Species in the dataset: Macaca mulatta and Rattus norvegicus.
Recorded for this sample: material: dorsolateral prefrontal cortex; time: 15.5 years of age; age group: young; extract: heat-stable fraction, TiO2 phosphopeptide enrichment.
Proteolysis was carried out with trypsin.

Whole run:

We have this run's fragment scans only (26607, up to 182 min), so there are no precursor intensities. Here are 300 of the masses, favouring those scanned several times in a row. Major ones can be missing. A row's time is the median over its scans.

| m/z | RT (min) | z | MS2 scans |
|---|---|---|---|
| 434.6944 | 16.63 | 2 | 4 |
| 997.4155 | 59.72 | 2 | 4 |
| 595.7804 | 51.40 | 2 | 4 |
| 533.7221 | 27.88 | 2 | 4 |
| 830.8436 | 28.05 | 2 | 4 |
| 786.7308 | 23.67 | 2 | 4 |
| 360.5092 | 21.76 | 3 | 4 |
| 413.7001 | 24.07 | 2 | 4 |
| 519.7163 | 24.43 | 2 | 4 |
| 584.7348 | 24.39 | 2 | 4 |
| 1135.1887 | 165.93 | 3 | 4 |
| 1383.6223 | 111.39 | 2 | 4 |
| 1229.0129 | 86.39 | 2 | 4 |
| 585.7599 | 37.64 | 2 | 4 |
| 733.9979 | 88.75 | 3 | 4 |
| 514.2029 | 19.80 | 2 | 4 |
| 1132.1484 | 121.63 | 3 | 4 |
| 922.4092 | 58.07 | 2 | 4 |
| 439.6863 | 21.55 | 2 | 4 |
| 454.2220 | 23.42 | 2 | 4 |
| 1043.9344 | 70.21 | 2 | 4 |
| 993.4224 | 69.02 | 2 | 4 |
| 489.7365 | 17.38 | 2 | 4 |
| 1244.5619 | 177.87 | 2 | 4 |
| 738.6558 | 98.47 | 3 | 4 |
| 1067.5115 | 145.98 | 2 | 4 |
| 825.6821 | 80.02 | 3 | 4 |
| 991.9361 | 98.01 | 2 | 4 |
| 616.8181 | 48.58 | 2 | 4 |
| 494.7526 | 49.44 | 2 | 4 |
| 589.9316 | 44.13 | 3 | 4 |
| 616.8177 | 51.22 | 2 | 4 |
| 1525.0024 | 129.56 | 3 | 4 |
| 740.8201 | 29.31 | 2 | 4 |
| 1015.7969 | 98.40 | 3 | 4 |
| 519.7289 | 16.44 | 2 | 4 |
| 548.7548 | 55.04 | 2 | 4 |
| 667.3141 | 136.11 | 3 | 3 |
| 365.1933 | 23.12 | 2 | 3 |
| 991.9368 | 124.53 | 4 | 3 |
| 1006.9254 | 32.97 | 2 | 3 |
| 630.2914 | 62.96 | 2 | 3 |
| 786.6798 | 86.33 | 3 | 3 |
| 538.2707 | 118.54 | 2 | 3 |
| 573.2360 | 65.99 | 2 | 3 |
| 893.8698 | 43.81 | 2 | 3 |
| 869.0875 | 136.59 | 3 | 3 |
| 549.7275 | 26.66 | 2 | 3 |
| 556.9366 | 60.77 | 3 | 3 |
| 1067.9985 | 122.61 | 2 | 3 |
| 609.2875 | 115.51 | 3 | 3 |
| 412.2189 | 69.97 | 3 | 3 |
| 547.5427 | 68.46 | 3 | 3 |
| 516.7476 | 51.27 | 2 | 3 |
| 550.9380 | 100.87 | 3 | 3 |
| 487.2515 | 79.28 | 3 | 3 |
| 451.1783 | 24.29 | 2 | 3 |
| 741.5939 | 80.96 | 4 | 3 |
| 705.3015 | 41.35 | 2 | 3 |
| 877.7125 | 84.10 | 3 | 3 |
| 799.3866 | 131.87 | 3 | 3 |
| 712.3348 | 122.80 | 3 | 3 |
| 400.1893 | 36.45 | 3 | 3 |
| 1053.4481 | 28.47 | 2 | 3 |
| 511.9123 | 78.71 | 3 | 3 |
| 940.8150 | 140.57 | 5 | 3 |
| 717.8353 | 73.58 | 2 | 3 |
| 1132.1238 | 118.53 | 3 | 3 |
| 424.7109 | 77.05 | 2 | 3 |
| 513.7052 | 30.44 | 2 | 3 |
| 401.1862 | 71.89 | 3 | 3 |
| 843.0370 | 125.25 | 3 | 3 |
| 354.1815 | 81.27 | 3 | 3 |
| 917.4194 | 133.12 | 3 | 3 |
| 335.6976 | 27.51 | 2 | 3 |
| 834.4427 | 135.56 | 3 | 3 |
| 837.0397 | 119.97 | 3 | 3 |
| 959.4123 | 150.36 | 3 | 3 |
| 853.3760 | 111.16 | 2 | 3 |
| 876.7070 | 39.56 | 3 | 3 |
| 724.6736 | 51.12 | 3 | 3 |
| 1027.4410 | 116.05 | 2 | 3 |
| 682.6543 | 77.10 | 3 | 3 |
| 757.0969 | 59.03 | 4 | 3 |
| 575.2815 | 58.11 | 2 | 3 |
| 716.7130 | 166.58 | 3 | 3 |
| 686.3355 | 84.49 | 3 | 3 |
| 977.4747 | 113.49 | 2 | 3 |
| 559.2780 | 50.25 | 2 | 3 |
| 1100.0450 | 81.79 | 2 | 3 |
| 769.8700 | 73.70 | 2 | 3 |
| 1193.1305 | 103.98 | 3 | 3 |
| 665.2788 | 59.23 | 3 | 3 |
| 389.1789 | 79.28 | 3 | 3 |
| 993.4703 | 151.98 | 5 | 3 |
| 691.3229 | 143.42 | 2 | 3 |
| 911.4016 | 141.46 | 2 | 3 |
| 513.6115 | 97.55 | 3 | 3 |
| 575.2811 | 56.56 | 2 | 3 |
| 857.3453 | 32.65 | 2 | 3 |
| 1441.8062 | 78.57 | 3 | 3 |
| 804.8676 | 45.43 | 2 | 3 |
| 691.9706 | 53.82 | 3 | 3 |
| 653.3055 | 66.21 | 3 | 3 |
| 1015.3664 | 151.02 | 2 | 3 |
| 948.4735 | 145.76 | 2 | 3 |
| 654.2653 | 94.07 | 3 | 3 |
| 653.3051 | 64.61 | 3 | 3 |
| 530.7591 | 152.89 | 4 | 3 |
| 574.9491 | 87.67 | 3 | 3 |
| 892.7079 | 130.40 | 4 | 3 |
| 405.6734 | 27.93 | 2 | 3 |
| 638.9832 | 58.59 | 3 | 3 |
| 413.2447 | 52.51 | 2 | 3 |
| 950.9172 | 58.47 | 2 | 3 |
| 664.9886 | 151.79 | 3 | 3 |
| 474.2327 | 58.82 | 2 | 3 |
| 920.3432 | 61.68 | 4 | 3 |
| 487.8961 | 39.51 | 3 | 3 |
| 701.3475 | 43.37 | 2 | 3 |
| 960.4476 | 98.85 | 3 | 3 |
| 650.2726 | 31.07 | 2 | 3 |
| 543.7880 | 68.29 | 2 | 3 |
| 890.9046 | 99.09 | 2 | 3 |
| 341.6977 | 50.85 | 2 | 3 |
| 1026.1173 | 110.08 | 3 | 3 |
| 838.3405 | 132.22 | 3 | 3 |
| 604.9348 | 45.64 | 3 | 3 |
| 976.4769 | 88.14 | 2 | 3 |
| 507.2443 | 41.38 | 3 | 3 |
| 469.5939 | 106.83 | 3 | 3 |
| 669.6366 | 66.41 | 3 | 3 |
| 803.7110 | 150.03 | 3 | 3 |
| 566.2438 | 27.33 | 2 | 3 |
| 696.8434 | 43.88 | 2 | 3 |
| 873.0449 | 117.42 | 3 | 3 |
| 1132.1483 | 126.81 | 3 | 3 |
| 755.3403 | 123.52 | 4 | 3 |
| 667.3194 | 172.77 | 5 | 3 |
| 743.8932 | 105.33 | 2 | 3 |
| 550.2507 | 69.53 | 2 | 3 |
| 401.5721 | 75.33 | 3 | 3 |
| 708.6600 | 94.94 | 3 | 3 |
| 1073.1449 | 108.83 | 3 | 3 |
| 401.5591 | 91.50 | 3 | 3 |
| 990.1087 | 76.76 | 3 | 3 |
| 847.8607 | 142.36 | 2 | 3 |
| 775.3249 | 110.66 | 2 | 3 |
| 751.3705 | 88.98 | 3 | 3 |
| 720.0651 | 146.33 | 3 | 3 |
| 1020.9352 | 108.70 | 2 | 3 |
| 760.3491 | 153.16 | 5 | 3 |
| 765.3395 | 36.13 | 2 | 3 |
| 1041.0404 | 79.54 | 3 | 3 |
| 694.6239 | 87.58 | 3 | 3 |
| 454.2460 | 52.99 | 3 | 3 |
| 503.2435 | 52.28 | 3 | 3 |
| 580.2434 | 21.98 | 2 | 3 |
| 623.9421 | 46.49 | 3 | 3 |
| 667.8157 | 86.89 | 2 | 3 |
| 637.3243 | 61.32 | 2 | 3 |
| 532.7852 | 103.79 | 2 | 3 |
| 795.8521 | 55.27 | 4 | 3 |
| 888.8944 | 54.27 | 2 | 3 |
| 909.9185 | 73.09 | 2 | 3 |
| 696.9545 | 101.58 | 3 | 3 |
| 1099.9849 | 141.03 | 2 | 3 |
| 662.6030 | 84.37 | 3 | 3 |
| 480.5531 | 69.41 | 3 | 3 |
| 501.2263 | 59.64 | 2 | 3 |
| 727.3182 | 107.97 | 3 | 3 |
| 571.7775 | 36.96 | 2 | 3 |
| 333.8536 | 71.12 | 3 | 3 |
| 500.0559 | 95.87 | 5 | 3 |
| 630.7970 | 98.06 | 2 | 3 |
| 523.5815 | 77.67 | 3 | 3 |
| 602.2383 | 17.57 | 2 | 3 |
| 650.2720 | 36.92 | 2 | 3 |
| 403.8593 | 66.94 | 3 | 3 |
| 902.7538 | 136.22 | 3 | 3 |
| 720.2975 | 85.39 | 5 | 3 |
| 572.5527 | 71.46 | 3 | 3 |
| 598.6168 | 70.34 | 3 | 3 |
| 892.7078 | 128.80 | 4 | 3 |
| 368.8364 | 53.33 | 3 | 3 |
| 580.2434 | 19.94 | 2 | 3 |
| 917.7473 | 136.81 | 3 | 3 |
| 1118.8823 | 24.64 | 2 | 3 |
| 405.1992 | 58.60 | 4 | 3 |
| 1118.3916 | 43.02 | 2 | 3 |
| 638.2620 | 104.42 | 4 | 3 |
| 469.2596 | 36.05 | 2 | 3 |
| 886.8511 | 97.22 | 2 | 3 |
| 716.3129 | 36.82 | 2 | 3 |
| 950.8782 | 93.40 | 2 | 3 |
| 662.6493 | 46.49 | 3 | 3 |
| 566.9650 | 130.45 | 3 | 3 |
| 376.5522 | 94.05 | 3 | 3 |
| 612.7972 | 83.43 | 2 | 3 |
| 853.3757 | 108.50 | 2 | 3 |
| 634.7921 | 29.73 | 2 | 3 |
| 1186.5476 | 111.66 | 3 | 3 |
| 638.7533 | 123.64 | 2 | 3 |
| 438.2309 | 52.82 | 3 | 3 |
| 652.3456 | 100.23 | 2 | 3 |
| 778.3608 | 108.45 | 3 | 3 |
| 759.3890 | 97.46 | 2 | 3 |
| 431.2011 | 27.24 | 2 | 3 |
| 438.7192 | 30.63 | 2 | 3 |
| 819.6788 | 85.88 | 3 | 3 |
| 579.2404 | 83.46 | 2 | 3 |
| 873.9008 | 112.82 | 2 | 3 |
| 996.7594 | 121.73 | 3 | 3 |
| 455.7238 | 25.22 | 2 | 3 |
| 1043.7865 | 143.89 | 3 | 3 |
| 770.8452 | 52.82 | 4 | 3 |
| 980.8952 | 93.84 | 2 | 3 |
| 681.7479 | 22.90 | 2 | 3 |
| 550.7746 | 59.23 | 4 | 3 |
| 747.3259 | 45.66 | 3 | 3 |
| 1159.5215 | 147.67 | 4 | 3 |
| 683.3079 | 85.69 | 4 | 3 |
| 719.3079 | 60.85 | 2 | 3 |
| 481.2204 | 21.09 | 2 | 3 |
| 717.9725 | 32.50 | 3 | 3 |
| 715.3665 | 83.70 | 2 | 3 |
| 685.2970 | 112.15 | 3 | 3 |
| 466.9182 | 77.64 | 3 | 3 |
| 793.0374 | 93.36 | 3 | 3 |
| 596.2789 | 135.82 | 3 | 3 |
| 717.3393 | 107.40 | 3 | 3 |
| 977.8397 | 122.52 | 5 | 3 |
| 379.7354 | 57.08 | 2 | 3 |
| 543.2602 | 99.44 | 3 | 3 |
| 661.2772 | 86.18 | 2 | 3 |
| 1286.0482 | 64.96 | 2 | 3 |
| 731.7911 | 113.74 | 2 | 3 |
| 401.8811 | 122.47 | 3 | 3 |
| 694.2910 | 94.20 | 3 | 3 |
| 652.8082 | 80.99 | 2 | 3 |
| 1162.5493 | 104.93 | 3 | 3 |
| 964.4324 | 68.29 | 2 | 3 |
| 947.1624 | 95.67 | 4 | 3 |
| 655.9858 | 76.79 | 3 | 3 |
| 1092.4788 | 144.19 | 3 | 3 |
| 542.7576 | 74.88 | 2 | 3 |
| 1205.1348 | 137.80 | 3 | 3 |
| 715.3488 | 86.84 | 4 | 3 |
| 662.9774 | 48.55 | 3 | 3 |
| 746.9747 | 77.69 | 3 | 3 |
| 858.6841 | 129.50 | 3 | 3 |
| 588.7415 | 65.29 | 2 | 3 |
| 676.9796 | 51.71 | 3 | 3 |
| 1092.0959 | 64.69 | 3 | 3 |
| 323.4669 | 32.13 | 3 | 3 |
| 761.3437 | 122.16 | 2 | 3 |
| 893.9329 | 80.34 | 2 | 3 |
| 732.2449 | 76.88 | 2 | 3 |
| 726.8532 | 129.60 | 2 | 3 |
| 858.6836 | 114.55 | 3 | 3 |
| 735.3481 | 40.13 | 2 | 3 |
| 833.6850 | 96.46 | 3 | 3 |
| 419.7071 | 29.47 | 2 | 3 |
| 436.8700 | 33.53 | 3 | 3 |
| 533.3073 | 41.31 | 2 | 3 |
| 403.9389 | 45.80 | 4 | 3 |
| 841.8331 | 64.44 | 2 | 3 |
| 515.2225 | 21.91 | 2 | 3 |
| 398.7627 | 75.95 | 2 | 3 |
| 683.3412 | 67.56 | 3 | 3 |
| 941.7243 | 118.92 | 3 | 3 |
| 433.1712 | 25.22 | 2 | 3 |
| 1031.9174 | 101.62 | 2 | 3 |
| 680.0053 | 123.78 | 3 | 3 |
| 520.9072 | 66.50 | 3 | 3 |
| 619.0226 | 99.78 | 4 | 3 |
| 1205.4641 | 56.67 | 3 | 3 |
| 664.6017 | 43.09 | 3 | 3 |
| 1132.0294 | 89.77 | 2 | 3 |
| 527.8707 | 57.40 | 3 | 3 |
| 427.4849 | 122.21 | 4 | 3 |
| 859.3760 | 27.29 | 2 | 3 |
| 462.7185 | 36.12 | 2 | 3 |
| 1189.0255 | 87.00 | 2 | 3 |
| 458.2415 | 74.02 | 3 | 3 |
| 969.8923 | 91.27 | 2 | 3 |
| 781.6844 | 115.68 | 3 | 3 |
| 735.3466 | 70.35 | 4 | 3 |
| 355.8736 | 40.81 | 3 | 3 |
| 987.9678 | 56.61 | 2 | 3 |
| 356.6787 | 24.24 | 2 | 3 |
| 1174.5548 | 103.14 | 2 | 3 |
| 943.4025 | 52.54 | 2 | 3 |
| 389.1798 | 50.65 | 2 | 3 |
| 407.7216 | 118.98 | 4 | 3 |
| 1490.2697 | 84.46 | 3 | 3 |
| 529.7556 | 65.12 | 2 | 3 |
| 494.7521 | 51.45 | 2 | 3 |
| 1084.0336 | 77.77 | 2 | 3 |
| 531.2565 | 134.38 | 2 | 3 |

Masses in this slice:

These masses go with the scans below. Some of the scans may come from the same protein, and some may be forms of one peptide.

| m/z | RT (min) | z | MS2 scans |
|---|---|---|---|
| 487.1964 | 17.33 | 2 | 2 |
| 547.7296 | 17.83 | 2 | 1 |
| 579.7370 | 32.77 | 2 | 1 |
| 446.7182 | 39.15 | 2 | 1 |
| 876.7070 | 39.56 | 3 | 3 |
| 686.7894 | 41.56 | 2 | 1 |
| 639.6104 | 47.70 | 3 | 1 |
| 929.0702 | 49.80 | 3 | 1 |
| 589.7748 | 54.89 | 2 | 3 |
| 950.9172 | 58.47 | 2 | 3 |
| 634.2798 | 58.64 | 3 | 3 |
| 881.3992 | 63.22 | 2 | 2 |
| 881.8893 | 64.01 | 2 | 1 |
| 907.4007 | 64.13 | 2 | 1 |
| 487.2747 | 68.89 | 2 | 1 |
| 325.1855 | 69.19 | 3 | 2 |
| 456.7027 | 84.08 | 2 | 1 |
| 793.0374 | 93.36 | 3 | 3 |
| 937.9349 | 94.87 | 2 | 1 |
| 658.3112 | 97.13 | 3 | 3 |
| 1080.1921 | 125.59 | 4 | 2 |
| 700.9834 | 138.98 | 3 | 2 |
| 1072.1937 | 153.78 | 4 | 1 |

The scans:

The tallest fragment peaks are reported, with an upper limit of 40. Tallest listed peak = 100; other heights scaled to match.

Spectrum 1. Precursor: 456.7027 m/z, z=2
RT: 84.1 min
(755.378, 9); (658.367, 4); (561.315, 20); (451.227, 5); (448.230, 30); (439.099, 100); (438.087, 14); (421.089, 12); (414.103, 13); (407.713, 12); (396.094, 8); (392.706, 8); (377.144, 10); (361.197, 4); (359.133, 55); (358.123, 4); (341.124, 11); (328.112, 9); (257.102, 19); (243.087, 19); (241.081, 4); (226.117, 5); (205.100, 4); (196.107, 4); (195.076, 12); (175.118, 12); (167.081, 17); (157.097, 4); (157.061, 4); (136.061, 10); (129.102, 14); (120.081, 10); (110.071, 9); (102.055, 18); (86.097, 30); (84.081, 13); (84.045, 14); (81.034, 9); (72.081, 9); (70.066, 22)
Annotation: 175.12: y1 +R, 361.20: y2 +W, 448.23: y3 +S, 561.32: y4 +L, 658.37: y5 +P, 157.06: b2-H3PO4, 407.71: prec-H3PO4++, 70.07: imm(P), 86.10: imm(L/I)
Top hit: SS[+79.9663]PLSWR
ID confidence: medium
Other candidates: S[+79.9663]SPLSWR (very low)
Positional isomers that this scan does not fully resolve.
From: Neuron navigator 1 (NAV1, A0A1D5QAQ3)

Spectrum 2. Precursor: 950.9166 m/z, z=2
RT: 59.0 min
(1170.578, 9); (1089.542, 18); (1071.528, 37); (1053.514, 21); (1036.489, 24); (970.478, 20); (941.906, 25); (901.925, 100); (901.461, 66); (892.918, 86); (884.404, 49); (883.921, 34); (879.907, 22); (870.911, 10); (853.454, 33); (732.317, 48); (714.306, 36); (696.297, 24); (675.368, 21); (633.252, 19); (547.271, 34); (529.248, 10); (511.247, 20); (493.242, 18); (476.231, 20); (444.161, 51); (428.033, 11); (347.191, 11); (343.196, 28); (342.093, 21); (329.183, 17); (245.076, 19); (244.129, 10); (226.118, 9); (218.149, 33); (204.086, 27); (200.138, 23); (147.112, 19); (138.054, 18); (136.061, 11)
Annotation: 147.11: y1 +K, 218.15: y2 +A, 347.19: y3 +E, 476.23: y4 +E, 547.27: y5 +A, 675.37: y6 +K, 901.46: y8 +PE, 633.25: b5, 732.32: b6 +V, 200.14: y2-H2O, 329.18: y3-H2O, 970.48: y9-H3PO4, 1071.53: y10-H3PO4, 714.31: b6-H2O, 901.93: prec-H3PO4++, 941.91: prec-H2O++, 244.13: DK internal, 245.08: ED internal, 343.20: DKV internal
Top hit: EMEDKVTS[+79.9663]PEKAEEAK
ID confidence: high
Other candidates: none found
From: cAMP-regulated phosphoprotein 19 (Arpp19, Q712U5, Rattus norvegicus)

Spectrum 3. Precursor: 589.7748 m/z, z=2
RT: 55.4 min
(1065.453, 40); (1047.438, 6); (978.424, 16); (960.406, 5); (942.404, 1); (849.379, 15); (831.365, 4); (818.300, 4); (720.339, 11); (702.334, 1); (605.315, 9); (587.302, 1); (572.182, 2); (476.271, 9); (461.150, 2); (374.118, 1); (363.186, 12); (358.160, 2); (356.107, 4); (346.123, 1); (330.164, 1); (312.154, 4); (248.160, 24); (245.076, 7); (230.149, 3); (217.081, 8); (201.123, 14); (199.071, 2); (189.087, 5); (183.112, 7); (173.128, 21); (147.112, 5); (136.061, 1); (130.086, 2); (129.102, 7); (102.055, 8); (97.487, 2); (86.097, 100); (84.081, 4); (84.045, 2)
Annotation: 147.11: y1 +K, 248.16: y2 +T, 363.19: y3 +D, 476.27: y4 +L, 605.32: y5 +E, 720.34: y6 +D, 849.38: y7 +E, 978.42: y8 +E, 1065.45: y9 +S, 201.12: b2 +IS, 330.16: b3 +E, 129.10: y1-H2O, 130.09: y1-NH3, 230.15: y2-H2O, 587.30: y5-H2O, 702.33: y6-H2O, 831.37: y7-H2O, 960.41: y8-H2O, 1047.44: y9-H2O, 183.11: b2-H2O, 312.15: b3-H2O, 173.13: a2, 189.09: SE-CO internal, 199.07: SE-H2O internal, 217.08: SE internal, 245.08: ED internal, 346.12: SEE internal, 356.11: EED-H2O internal, 358.16: DEL internal, 374.12: EED internal, 461.15: SEED internal, 84.05: imm(E-H2O), 84.08: imm(K-NH3), 86.10: imm(L/I), 102.06: imm(E)
Top hit: ISEEDELDTK
ID confidence: high
Other candidates: none found
From: Astrocytic phosphoprotein PEA-15 (Pea15, Q5U318, Rattus norvegicus)

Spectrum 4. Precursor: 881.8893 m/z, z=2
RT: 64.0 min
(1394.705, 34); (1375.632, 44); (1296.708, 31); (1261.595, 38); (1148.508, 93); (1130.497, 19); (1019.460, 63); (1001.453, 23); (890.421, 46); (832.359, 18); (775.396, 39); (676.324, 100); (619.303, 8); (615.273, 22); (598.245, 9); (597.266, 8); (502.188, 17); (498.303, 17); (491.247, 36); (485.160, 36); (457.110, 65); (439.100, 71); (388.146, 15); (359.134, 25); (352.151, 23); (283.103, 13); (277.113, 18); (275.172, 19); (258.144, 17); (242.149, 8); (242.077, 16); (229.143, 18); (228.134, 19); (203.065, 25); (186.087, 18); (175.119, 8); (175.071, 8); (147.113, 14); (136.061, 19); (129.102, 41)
Annotation: 147.11: y1 +K, 275.17: y2 +Q, 491.25: y4 +SE, 619.30: y5 +Q, 676.32: y6 +G, 775.40: y7 +V, 890.42: y8 +D, 1019.46: y9 +E, 1148.51: y10 +E, 1261.60: y11 +L, 1375.63: y12 +N, 203.07: b2 +N[+0.9840]S, 388.15: b4 +GQ, 502.19: b5 +N, 615.27: b6 +L, 129.10: y1-H2O, 258.14: y2-NH3, 1001.45: y9-H2O, 1130.50: y10-H2O, 242.08: b3-H2O, 485.16: b5-NH3, 597.27: b6-H2O, 598.25: b6-NH3, 175.07: a2, 186.09: GQ internal, 228.13: NL internal
Top hit: N[+0.9840]SGQNLEEDVGQSEQK
ID confidence: high
Other candidates: none found
From: GrpE protein homolog (GRPEL1, F6PNE3)

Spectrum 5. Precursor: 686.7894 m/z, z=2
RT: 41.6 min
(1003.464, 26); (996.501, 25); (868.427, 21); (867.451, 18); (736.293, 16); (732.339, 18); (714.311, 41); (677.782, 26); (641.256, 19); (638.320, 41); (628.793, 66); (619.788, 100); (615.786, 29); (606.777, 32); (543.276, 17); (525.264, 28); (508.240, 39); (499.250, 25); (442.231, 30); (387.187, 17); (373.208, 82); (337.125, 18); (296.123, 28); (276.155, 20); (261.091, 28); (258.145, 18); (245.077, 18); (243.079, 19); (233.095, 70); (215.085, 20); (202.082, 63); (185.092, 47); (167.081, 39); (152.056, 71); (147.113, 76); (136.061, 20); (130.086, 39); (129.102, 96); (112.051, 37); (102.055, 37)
Annotation: 147.11: y1 +K, 276.16: y2 +E, 373.21: y3 +P, 641.26: y5 +TS[+79.9663], 868.43: y7 +KV, 261.09: b2 +EM, 129.10: y1-H2O, 130.09: y1-NH3, 258.15: y2-H2O, 442.23: y4-H3PO4, 543.28: y5-H3PO4, 243.08: b2-H2O, 714.31: b6-H2O, 102.06: a1, 233.10: a2, 677.78: prec-H2O++
Top hit: EMEDKVTS[+79.9663]PEK
ID confidence: fairly high
Other candidates: EMEDKVT[+79.9663]SPEK (very low)
Positional isomers that this scan does not fully resolve.
From: cAMP-regulated phosphoprotein 19 (Arpp19, Q712U5, Rattus norvegicus)

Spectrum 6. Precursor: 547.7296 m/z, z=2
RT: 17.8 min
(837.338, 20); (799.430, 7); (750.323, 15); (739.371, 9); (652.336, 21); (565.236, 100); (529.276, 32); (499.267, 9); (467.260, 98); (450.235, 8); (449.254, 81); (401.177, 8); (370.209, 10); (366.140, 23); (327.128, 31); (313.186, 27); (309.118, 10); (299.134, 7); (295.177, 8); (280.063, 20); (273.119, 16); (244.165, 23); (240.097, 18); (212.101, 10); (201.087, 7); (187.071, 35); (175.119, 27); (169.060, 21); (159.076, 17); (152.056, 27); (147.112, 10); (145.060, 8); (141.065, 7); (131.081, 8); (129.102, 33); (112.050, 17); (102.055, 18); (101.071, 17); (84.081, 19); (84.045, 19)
Annotation: 147.11: y1 +K, 244.17: y2 +P, 565.24: y5 +PGS[+79.9663], 187.07: b2 +EG, 129.10: y1-H2O, 313.19: y3-H3PO4, 370.21: y4-H3PO4, 467.26: y5-H3PO4, 652.34: y7-H3PO4, 739.37: y8-H3PO4, 169.06: b2-H2O, 240.10: b3-H2O, 327.13: b4-H2O, 102.06: a1, 159.08: a2, 145.06: SG internal, 273.12: SGQ internal, 84.05: imm(E-H2O), 84.08: imm(K-NH3), 101.07: imm(Q)
Top hit: EGASGQPGS[+79.9663]PK
ID confidence: high
Other candidates: none found
From: TNFAIP3-interacting protein 1 (TNIP1, A0A1D5Q572)

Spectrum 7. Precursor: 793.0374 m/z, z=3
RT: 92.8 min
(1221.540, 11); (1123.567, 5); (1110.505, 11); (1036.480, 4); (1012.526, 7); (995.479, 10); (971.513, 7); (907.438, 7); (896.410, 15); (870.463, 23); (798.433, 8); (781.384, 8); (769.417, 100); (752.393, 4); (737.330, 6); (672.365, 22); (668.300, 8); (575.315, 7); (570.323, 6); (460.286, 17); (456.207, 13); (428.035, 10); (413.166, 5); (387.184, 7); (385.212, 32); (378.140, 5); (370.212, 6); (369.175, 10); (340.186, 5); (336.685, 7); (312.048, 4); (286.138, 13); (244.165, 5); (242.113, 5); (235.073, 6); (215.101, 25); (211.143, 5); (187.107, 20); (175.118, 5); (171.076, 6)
Annotation: 175.12: y1 +R, 460.29: y4 +ALT, 575.32: y5 +D, 672.37: y6 +P, 336.69: y6++, 769.42: y7 +P, 385.21: y7++, 870.46: y8 +T, 971.51: y9 +T, 215.10: b2 +DV, 286.14: b3 +A, 387.18: b4 +T, 752.39: y7-NH3, 369.18: b4-H2O, 456.21: b5-H2O, 187.11: a2, 211.14: PI internal, 378.14: PIS[+79.9663] internal
Top hit: DVATSPIS[+79.9663]PTENNTTPPDALTR
ID confidence: low
Other candidates: DVATS[+79.9663]PISPTENNTTPPDALTR (very low); DVATSPISPT[+79.9663]ENNTTPPDALTR (very low)
Positional isomers that this scan does not fully resolve.
From: non-specific serine/threonine protein kinase (PAK1, F6XUP1)

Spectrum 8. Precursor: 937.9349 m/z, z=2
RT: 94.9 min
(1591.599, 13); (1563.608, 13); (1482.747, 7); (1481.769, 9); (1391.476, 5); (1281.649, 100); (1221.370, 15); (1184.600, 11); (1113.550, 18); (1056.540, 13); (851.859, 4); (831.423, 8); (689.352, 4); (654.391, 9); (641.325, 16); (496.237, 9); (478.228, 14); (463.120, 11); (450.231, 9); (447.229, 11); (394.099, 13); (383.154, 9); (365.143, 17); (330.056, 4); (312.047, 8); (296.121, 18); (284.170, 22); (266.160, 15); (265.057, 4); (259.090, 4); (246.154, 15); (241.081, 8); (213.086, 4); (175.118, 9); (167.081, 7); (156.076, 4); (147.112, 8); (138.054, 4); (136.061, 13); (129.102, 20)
Annotation: 175.12: y1 +R, 447.23: y5, 689.35: y7 +LE, 831.42: y9 +AA, 1056.54: y12 +PGA, 1113.55: y13 +G, 1184.60: y14 +A, 1281.65: y15 +P, 641.33: y15++, 1481.77: y17 +SL, 265.06: b2 +S[+79.9663]P, 394.10: b3 +E, 167.08: b2-H3PO4, 296.12: b3-H3PO4, 383.15: b4-H3PO4, 463.12: b4-H2O, 496.24: b5-H3PO4
Top hit: S[+79.9663]PESLPAGPGAAALEGGTGR
ID confidence: high
Other candidates: none found
From: Cystin 1 (F6ZAV8)

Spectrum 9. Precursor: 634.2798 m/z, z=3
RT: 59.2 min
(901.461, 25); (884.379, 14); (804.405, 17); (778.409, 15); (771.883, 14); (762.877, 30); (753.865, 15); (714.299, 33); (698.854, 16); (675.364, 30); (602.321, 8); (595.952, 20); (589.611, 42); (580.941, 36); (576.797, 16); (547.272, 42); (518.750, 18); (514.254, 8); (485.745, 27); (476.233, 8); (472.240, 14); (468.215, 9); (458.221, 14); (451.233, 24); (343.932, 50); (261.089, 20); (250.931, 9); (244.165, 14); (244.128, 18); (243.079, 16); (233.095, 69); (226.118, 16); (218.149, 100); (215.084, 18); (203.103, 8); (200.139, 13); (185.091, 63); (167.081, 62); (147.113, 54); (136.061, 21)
The same neutral mass as scan 2, at another charge and at about the same time. Recurring here: that scan's y1, y2, y4, y5, y6 and y8.
Annotation: 147.11: y1 +K, 218.15: y2 +A, 476.23: y4 +EE, 547.27: y5 +A, 675.36: y6 +K, 804.41: y7 +E, 901.46: y8 +P, 451.23: y8++, 261.09: b2 +EM, 200.14: y2-H2O, 458.22: y4-H2O, 485.75: y9-H3PO4++, 771.88: y14-H3PO4++, 243.08: b2-H2O, 233.10: a2, 244.13: DK internal, 472.24: EDKV internal
Top hit: EMEDKVTS[+79.9663]PEKAEEAK
ID confidence: high
Other candidates: none found
From: cAMP-regulated phosphoprotein 19 (Arpp19, Q712U5, Rattus norvegicus)

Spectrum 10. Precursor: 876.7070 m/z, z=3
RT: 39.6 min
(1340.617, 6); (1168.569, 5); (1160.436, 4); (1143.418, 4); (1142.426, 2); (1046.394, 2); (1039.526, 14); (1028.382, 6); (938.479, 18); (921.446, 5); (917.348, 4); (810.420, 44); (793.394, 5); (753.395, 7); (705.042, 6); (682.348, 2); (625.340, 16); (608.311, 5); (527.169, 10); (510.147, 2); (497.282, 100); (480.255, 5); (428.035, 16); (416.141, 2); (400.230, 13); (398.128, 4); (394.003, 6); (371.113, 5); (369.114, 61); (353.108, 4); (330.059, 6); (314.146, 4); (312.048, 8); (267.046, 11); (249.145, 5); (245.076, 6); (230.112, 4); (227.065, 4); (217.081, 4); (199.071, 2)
Annotation: 400.23: y3 +PQR, 497.28: y4 +P, 249.15: y4++, 625.34: y5 +Q, 753.40: y6 +Q, 810.42: y7 +G, 938.48: y8 +Q, 1039.53: y9 +T, 1168.57: y10 +E, 1340.62: y12 +GD, 245.08: b2 +ED, 416.14: b4 +GN, 917.35: b8, 1046.39: b9 +E, 1160.44: b10 +N, 480.26: y4-NH3, 608.31: y5-NH3, 793.39: y7-NH3, 921.45: y8-NH3, 227.07: b2-H2O, 398.13: b4-H2O, 527.17: b5-H2O, 1028.38: b9-H2O, 1142.43: b10-H2O, 217.08: a2, 230.11: TQ internal, 314.15: QGQ internal
Top hit: EDGNEEDKENQGDETQGQQPPQR
ID confidence: high
Other candidates: none found
From: Y-box-binding protein 1 (Ybx1, P62961, Rattus norvegicus)

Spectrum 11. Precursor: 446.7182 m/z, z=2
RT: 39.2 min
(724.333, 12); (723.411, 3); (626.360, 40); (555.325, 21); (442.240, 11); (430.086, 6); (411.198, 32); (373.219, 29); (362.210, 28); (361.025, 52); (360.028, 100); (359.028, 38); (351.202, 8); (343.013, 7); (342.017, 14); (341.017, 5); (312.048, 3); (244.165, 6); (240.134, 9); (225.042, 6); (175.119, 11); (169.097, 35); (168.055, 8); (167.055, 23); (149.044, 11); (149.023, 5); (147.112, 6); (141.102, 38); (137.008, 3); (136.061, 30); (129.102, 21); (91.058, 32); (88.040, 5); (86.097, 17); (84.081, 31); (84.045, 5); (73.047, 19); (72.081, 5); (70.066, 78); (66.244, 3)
Annotation: 175.12: y1 +R, 373.22: y3 +PT, 724.33: y6 +ALS[+79.9663], 411.20: y7++ +P, 169.10: b2 +AP, 240.13: b3 +A, 442.24: y4-H3PO4, 555.33: y5-H3PO4, 626.36: y6-H3PO4, 723.41: y7-H3PO4, 362.21: y7-H3PO4++, 141.10: a2, 70.07: imm(P), 86.10: imm(L/I)
Top hit: APALS[+79.9663]PTR
ID confidence: high
Other candidates: none found
From: Sorbin and SH3 domain containing 2 (SORBS2, A0A5F7ZCW2)

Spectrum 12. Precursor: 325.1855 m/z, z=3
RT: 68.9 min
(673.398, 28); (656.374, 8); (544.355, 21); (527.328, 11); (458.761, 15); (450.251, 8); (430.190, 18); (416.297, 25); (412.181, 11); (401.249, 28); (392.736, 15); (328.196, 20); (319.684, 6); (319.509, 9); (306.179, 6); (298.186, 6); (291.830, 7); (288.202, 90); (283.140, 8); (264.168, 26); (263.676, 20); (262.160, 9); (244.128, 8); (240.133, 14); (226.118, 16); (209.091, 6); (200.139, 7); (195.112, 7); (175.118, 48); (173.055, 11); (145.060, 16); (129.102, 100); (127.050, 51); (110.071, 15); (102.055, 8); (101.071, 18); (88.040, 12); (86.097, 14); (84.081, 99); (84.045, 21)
Annotation: 175.12: y1 +R, 288.20: y2 +L, 416.30: y3 +K, 544.36: y4 +Q, 673.40: y5 +E, 401.25: y6++ +K, 458.76: y7++ +D, 306.18: y7+++, 173.06: b2 +GD, 430.19: b4 +KE, 200.14: y3-NH3++, 527.33: y4-NH3, 264.17: y4-NH3++, 656.37: y5-NH3, 328.20: y5-H2O++, 392.74: y6-NH3++, 450.25: y7-NH3++, 283.14: b3-H2O, 412.18: b4-H2O, 145.06: a2, 319.51: prec-NH3+++, 244.13: DK internal, 84.05: imm(E-H2O), 84.08: imm(K-NH3), 86.10: imm(L/I), 88.04: imm(D), 101.07: imm(Q), 102.06: imm(E)
Top hit: GDKEQKLR
ID confidence: high
Other candidates: none found
From: Calcineurin subunit B type 1 (Ppp3r1, P63100, Rattus norvegicus)

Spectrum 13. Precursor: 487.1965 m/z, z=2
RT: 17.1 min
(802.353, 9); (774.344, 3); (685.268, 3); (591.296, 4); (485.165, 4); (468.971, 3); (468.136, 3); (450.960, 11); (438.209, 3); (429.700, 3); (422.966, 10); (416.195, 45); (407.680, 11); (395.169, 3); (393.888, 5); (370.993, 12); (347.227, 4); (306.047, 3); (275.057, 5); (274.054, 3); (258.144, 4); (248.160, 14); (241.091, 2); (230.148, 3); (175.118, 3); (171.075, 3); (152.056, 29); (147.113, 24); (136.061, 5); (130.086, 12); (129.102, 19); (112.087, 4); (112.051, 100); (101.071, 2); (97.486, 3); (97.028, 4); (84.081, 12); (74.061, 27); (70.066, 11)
Annotation: no assignments
Top hit: not identified

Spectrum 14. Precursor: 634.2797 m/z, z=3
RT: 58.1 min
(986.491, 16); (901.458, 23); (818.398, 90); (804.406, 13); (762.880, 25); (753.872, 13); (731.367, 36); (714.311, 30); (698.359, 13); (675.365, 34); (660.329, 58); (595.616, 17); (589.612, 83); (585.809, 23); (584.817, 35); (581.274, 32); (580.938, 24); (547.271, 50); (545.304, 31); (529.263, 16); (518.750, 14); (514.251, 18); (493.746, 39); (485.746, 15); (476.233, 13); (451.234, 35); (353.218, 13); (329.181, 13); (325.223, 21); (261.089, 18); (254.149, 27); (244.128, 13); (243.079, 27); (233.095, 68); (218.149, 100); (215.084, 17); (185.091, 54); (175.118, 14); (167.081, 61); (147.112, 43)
The same precursor as scan 9. Recurring here: that scan's y1, y2, y4, y5, y6, y7, y8 and y8++.
Annotation: 147.11: y1 +K, 218.15: y2 +A, 476.23: y4 +EE, 547.27: y5 +A, 675.37: y6 +K, 804.41: y7 +E, 901.46: y8 +P, 451.23: y8++, 261.09: b2 +EM, 329.18: y3-H2O, 529.26: y5-H2O, 485.75: y9-H3PO4++, 243.08: b2-H2O, 714.31: b6-H2O, 233.10: a2, 244.13: DK internal
Top hit: EMEDKVTS[+79.9663]PEKAEEAK
ID confidence: fairly high
Other candidates: none found
From: cAMP-regulated phosphoprotein 19 (Arpp19, Q712U5, Rattus norvegicus)

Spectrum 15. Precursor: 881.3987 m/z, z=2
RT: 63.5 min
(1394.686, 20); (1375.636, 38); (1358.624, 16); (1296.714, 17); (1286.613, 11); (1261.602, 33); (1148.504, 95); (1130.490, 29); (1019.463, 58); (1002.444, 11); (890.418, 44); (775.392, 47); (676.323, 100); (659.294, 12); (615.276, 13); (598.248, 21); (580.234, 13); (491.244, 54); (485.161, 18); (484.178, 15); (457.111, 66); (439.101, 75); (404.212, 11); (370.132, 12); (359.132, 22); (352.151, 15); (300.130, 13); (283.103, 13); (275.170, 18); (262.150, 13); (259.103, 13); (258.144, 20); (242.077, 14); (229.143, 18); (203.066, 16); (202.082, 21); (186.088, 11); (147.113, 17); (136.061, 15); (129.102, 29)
Against scan 4, the neutral mass is about 0.98 Da lighter. The peaks in common include that scan's y2, y4, y6, y7, y8, y9, y10 and y12. Moved by the same mass: scan 4's b2 to 202.08.
Annotation: 147.11: y1 +K, 275.17: y2 +Q, 404.21: y3 +E, 491.24: y4 +S, 676.32: y6 +GQ, 775.39: y7 +V, 890.42: y8 +D, 1019.46: y9 +E, 1148.50: y10 +E, 1375.64: y12 +NL, 202.08: b2 +NS, 259.10: b3 +G, 129.10: y1-H2O, 258.14: y2-NH3, 659.29: y6-NH3, 1002.44: y9-NH3, 1130.49: y10-H2O, 242.08: b3-NH3, 370.13: b4-NH3, 484.18: b5-NH3, 186.09: GQ internal, 300.13: GQN internal
Top hit: NSGQNLEEDVGQSEQK
ID confidence: high
Other candidates: none found
From: GrpE protein homolog (GRPEL1, F6PNE3)

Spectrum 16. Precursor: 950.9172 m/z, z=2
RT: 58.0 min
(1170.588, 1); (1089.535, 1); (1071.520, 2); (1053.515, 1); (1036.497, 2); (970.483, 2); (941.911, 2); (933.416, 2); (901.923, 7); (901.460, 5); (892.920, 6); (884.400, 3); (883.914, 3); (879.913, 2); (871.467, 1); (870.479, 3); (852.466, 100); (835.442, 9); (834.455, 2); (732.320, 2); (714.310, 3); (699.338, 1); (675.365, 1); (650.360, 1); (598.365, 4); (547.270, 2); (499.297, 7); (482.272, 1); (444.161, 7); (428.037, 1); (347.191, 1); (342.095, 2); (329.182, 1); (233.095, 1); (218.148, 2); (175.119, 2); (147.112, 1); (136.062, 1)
Same precursor as scan 2. Shared peaks include scan 2's b6, y1, y2, y3, y5, y6 and y8.
Annotation: 147.11: y1 +K, 218.15: y2 +A, 347.19: y3 +E, 547.27: y5 +AE, 675.37: y6 +K, 901.46: y8 +PE, 732.32: b6, 329.18: y3-H2O, 970.48: y9-H3PO4, 1071.52: y10-H3PO4, 1170.59: y11-H3PO4, 714.31: b6-H2O, 233.10: a2, 901.92: prec-H3PO4++, 941.91: prec-H2O++
Top hit: EMEDKVTS[+79.9663]PEKAEEAK
ID confidence: fairly high
Other candidates: none found
From: cAMP-regulated phosphoprotein 19 (Arpp19, Q712U5, Rattus norvegicus)

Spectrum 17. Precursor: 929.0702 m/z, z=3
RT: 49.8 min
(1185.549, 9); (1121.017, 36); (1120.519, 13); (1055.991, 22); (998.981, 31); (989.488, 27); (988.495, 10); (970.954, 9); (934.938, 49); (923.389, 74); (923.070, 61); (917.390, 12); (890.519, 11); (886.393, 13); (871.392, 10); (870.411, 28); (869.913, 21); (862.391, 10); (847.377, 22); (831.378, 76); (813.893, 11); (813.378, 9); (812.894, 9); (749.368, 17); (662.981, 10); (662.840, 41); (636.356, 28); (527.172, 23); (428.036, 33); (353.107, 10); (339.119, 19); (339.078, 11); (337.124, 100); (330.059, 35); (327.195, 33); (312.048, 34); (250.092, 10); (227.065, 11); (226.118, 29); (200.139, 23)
Annotation: 327.20: y5++, 662.84: y11++, 812.89: y14++ +QGD, 870.41: y15++ +N[+0.9840], 934.94: y16++ +E, 998.98: y17++ +K, 1121.02: y19++ +ED, 1185.55: y20++ +E, 636.36: y5-NH3, 227.07: b2-H2O, 527.17: b5-H2O, 923.07: prec-H2O+++, 923.39: prec-NH3+++, 226.12: QP internal
Top hit: EDGNEEDKEN[+0.9840]QGDETQGQQPPQRR
ID confidence: low
Other candidates: EDGNEEDKENQ[+0.9840]GDETQGQQPPQRR (very low); EDGNEEDKENQGDETQGQQ[+0.9840]PPQRR (very low); EDGNEEDKENQGDETQGQ[+0.9840]QPPQRR (very low)
Positional isomers that this scan does not fully resolve.
From: Y-box-binding protein 1 (Ybx1, P62961, Rattus norvegicus), if the peptide is right

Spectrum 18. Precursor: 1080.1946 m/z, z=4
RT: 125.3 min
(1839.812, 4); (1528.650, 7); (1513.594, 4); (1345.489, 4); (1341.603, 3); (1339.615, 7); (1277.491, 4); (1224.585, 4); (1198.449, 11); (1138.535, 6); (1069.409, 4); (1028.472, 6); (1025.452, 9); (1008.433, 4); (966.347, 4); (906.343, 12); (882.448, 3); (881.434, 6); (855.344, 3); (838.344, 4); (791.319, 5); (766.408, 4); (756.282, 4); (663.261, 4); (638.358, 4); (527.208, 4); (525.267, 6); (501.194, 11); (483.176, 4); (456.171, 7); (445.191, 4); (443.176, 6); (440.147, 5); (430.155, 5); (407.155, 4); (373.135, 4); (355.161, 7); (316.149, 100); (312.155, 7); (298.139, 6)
Annotation: 316.15: y3 +PEA, 445.19: y4 +E, 1513.59: y13, 373.14: b3 +NEE, 430.16: b4 +G, 501.19: b5 +A, 855.34: b8 +PQE, 1025.45: b10 +GI, 1138.54: b11 +L, 1528.65: b14 +QDM[+15.9949], 1839.81: b17 +PVD, 298.14: y3-H2O, 1008.43: b10-NH3, 312.16: PVD internal, 355.16: PQE internal, 407.16: YQD internal, 440.15: YEM[+15.9949] internal, 443.18: PSEE internal, 456.17: PDNE internal, 525.27: PQEGI internal, 527.21: PDNEA internal, 663.26: PSEEGY internal
Top hit: NEEGAPQEGILQDM[+15.9949]PVDPDNEAYEM[+15.9949]PSEEGYQDYEPEA
ID confidence: fairly high
Other candidates: none found
From: Alpha-synuclein (SNCA, P61143)

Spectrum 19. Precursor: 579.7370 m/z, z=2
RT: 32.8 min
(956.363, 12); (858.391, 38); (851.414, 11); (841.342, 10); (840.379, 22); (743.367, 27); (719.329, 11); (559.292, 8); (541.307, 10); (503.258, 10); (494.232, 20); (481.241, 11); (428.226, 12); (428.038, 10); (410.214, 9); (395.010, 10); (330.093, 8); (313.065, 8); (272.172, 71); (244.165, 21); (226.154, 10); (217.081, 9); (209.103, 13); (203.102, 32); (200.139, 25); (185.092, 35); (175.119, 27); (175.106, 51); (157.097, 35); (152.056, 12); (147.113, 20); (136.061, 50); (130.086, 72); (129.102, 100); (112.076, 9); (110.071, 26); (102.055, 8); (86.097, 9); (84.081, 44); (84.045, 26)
Annotation: 175.12: y1 +R, 272.17: y2 +P, 841.34: y7, 956.36: y8 +D, 203.10: b2 +TT, 428.23: y4-H3PO4, 541.31: y5-H3PO4, 743.37: y7-H3PO4, 858.39: y8-H3PO4, 185.09: b2-H2O, 175.11: a2, 86.10: imm(L/I)
Top hit: TTDSDLSS[+79.9663]PR
ID confidence: fairly high
Other candidates: TTDSDLS[+79.9663]SPR (very low)
Positional isomers that this scan does not fully resolve.
From: BUD13 homolog (EGK_06923, G7NC41)

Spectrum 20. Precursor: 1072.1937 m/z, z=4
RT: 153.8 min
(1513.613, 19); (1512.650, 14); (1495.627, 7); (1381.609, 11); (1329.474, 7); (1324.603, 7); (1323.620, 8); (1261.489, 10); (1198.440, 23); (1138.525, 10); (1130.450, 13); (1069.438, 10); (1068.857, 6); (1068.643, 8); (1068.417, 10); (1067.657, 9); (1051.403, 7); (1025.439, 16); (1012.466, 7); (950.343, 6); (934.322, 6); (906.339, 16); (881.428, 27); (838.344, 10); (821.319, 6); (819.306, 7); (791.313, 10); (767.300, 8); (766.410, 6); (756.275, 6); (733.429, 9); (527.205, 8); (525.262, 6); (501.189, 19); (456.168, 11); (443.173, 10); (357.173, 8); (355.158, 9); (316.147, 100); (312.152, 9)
Against scan 18, this peptide measures about 32.00 Da lighter. Shared peaks include that scan's b5, b10, b11 and y3.
Annotation: 316.15: y3 +PEA, 501.19: b5, 1025.44: b10, 1138.53: b11 +L, 1381.61: b13 +QD, 1512.65: b14 +M, 1495.63: b14-NH3, 312.15: PVD internal, 355.16: PQE internal, 357.17: LQD internal, 443.17: PSEE internal, 456.17: PDNE internal, 525.26: PQEGI internal, 527.21: PDNEA internal
Top hit: NEEGAPQEGILQDMPVDPDNEAYEMPSEEGYQDYEPEA
ID confidence: low
Other candidates: none found
From: Alpha-synuclein (SNCA, P61143), if the peptide is right

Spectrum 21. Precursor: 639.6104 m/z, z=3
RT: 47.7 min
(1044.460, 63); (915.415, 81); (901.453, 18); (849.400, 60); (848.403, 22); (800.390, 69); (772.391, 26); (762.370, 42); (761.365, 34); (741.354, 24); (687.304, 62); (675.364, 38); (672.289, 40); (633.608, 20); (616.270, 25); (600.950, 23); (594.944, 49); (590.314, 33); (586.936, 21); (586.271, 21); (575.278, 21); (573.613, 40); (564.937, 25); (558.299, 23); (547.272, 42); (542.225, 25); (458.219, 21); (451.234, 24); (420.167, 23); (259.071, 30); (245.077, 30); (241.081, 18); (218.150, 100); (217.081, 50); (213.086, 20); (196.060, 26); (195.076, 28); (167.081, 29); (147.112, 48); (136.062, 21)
Compared with scan 16, this peptide measures about 15.99 Da heavier. The peaks in common include that scan's y1, y2, y5, y6 and y8.
Annotation: 147.11: y1 +K, 218.15: y2 +A, 547.27: y5 +AEE, 675.36: y6 +K, 901.45: y8 +PE, 451.23: y8++, 458.22: y4-H2O, 213.09: b2-CH4SO, 259.07: b2-H2O, 633.61: prec-H2O+++
Top hit: EM[+15.9949]EDKVTS[+79.9663]PEKAEEAK
ID confidence: medium
Other candidates: EM[+15.9949]EDKVT[+79.9663]SPEKAEEAK (very low)
Positional isomers that this scan does not fully resolve.
From: cAMP-regulated phosphoprotein 19 (Arpp19, Q712U5, Rattus norvegicus)

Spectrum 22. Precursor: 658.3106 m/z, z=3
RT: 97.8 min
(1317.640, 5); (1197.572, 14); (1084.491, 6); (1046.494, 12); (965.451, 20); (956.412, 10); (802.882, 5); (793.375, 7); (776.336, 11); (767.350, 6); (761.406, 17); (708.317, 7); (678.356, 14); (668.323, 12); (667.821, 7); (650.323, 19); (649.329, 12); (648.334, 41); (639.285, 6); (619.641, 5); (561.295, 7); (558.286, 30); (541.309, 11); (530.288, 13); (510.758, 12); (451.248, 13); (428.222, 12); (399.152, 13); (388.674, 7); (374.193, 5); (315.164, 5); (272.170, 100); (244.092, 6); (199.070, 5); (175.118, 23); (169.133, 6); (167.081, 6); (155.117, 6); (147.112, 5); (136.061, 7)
Annotation: 175.12: y1 +R, 272.17: y2 +P, 639.29: y5 +LSS[+79.9663], 776.34: y6 +H, 388.67: y6++, 708.32: y13++, 315.16: b3 +KGE, 558.29: b6 +SGV, 1084.49: b12, 1197.57: b13 +L, 667.82: b14++ +H, 428.22: y4-H3PO4, 541.31: y5-H3PO4, 1317.64: y13-H3PO4, 530.29: a6, 244.09: DAG internal, 399.15: PGED internal
Top hit: KGESGVPGEDAGLHLSS[+79.9663]PR
ID confidence: fairly high
Other candidates: KGESGVPGEDAGLHLS[+79.9663]SPR (very low)
Positional isomers that this scan does not fully resolve.
From: LysM and putative peptidoglycan-binding domain-containing protein 1 (LYSMD1, H9Z8T1)

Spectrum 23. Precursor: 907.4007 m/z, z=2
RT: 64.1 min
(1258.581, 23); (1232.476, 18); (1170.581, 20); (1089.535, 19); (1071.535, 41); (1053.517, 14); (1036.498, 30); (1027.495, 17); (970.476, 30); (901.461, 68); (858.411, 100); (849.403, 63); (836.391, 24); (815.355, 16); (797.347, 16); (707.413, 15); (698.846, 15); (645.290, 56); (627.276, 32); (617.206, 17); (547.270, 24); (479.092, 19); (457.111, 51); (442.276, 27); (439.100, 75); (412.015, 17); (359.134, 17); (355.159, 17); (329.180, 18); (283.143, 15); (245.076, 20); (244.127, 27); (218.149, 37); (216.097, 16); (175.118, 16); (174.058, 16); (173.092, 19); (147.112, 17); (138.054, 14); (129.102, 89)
Compared with scan 14, the neutral mass is about 87.03 Da lighter. The peaks in common include scan 14's y1, y2, y5 and y8. Shifted by that mass: that scan's b2 to 174.06 (b1 here).
Annotation: 147.11: y1 +K, 218.15: y2 +A, 547.27: y5 +AEE, 901.46: y8 +PEK, 174.06: b1 +[+42.0106]-M, 645.29: b5, 129.10: y1-H2O, 329.18: y3-H2O, 970.48: y9-H3PO4, 1071.54: y10-H3PO4, 627.28: b5-H2O, 815.36: b7-H3PO4, 858.41: prec-H3PO4++, 244.13: DK internal, 245.08: ED internal
Top hit: [+42.0106]-MEDKVTS[+79.9663]PEKAEEAK
ID confidence: high
Other candidates: none found
From: cAMP-regulated phosphoprotein 19 (Arpp19, Q712U5, Rattus norvegicus)

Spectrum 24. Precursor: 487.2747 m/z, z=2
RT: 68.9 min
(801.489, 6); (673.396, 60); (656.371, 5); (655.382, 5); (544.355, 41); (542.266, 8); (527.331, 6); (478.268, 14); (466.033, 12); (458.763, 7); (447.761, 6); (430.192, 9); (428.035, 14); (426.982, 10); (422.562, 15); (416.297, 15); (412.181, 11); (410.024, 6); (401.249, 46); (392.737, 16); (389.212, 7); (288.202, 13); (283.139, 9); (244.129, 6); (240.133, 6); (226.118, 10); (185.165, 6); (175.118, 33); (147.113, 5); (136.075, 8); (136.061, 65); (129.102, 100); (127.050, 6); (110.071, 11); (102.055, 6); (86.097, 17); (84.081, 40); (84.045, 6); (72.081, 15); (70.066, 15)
Same neutral mass as scan 12, at another charge and at about the same time. Shared peaks include scan 12's b4, y1, y2, y3, y4, y5, y6++ and y7++.
Annotation: 175.12: y1 +R, 288.20: y2 +L, 416.30: y3 +K, 544.36: y4 +Q, 673.40: y5 +E, 801.49: y6 +K, 401.25: y6++, 458.76: y7++ +D, 430.19: b4, 527.33: y4-NH3, 655.38: y5-H2O, 656.37: y5-NH3, 392.74: y6-NH3++, 283.14: b3-H2O, 412.18: b4-H2O, 478.27: prec-H2O++, 244.13: DK internal, 84.05: imm(E-H2O), 84.08: imm(K-NH3), 86.10: imm(L/I), 102.06: imm(E)
Top hit: GDKEQKLR
ID confidence: high
Other candidates: none found
From: Calcineurin subunit B type 1 (Ppp3r1, P63100, Rattus norvegicus)

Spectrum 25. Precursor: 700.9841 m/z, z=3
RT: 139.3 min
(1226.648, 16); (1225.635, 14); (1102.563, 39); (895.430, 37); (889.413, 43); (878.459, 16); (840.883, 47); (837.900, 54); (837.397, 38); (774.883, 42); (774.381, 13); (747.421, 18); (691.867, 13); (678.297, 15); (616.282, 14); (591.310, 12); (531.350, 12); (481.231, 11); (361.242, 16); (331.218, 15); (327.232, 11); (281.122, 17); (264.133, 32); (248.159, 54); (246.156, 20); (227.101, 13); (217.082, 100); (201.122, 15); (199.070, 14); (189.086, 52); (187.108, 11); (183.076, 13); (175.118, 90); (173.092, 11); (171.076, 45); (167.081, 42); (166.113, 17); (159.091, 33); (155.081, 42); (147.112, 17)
Annotation: 147.11: y1 +K, 248.16: y2 +T, 361.24: y3 +L, 531.35: y5 +GI, 747.42: y7 +SE, 878.46: y8 +M, 1102.56: y10 +SH, 774.38: y14++, 217.08: b2 +TD, 837.40: y16-H3PO4++, 199.07: b2-H2O, 189.09: a2, 837.90: y16-H3PO4++ isotope
Top hit: TDLGS[+79.9663]PNSFSHMSEGILTK
ID confidence: fairly high
Other candidates: none found
From: FYVE-type domain-containing protein (EGK_00764, G7MH03)

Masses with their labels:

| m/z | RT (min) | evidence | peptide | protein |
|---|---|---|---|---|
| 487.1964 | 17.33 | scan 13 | no label | - |
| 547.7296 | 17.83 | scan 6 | EGASGQPGS[+79.9663]PK | TNIP1 |
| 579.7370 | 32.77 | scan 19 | TTDSDLSS[+79.9663]PR (site uncertain) | BUD13 homolog (G7NC41) |
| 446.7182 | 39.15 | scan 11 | APALS[+79.9663]PTR | SORBS2 |
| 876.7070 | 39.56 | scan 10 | EDGNEEDKENQGDETQGQQPPQR | Ybx1 |
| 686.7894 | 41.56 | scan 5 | EMEDKVTS[+79.9663]PEK (site uncertain) | Arpp19 |
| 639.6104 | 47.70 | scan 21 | EM[+15.9949]EDKVTS[+79.9663]PEKAEEAK (site uncertain) | Arpp19 |
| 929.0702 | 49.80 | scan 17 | EDGNEEDKEN[+0.9840]QGDETQGQQPPQRR (only a guess) | Ybx1, if the peptide is right |
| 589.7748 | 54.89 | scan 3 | ISEEDELDTK | Pea15 |
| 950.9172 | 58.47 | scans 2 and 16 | EMEDKVTS[+79.9663]PEKAEEAK | Arpp19 |
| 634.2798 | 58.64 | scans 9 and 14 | EMEDKVTS[+79.9663]PEKAEEAK | Arpp19 |
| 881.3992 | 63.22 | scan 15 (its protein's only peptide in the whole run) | NSGQNLEEDVGQSEQK | GRPEL1 (rests on one peptide) |
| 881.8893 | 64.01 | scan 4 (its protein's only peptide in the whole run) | N[+0.9840]SGQNLEEDVGQSEQK | GRPEL1 (rests on one peptide) |
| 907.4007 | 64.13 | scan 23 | [+42.0106]-MEDKVTS[+79.9663]PEKAEEAK | Arpp19 |
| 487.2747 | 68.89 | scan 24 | GDKEQKLR | Ppp3r1 |
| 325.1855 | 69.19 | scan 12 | GDKEQKLR | Ppp3r1 |
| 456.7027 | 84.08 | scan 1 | SS[+79.9663]PLSWR (site uncertain) | NAV1 |
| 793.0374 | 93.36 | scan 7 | DVATSPIS[+79.9663]PTENNTTPPDALTR (site uncertain) | PAK1 |
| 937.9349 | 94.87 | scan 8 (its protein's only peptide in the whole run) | S[+79.9663]PESLPAGPGAAALEGGTGR | Cystin 1 (F6ZAV8) (rests on one peptide) |
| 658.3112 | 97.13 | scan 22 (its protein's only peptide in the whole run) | KGESGVPGEDAGLHLSS[+79.9663]PR (site uncertain) | LYSMD1 (rests on one peptide) |
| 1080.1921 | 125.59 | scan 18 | NEEGAPQEGILQDM[+15.9949]PVDPDNEAYEM[+15.9949]PSEEGYQDYEPEA | SNCA |
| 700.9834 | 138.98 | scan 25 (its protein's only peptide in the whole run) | TDLGS[+79.9663]PNSFSHMSEGILTK | FYVE-type domain-containing protein (G7MH03) (rests on one peptide) |
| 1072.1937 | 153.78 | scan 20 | NEEGAPQEGILQDMPVDPDNEAYEMPSEEGYQDYEPEA (uncertain) | SNCA, if the peptide is right |

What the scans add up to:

- Scans 2, 5, 9, 14, 16, 21 and 23: 3 peptides of cAMP-regulated phosphoprotein 19 (Arpp19, Q712U5, Rattus norvegicus). These scans cover residues 16-31 of its 112 residues.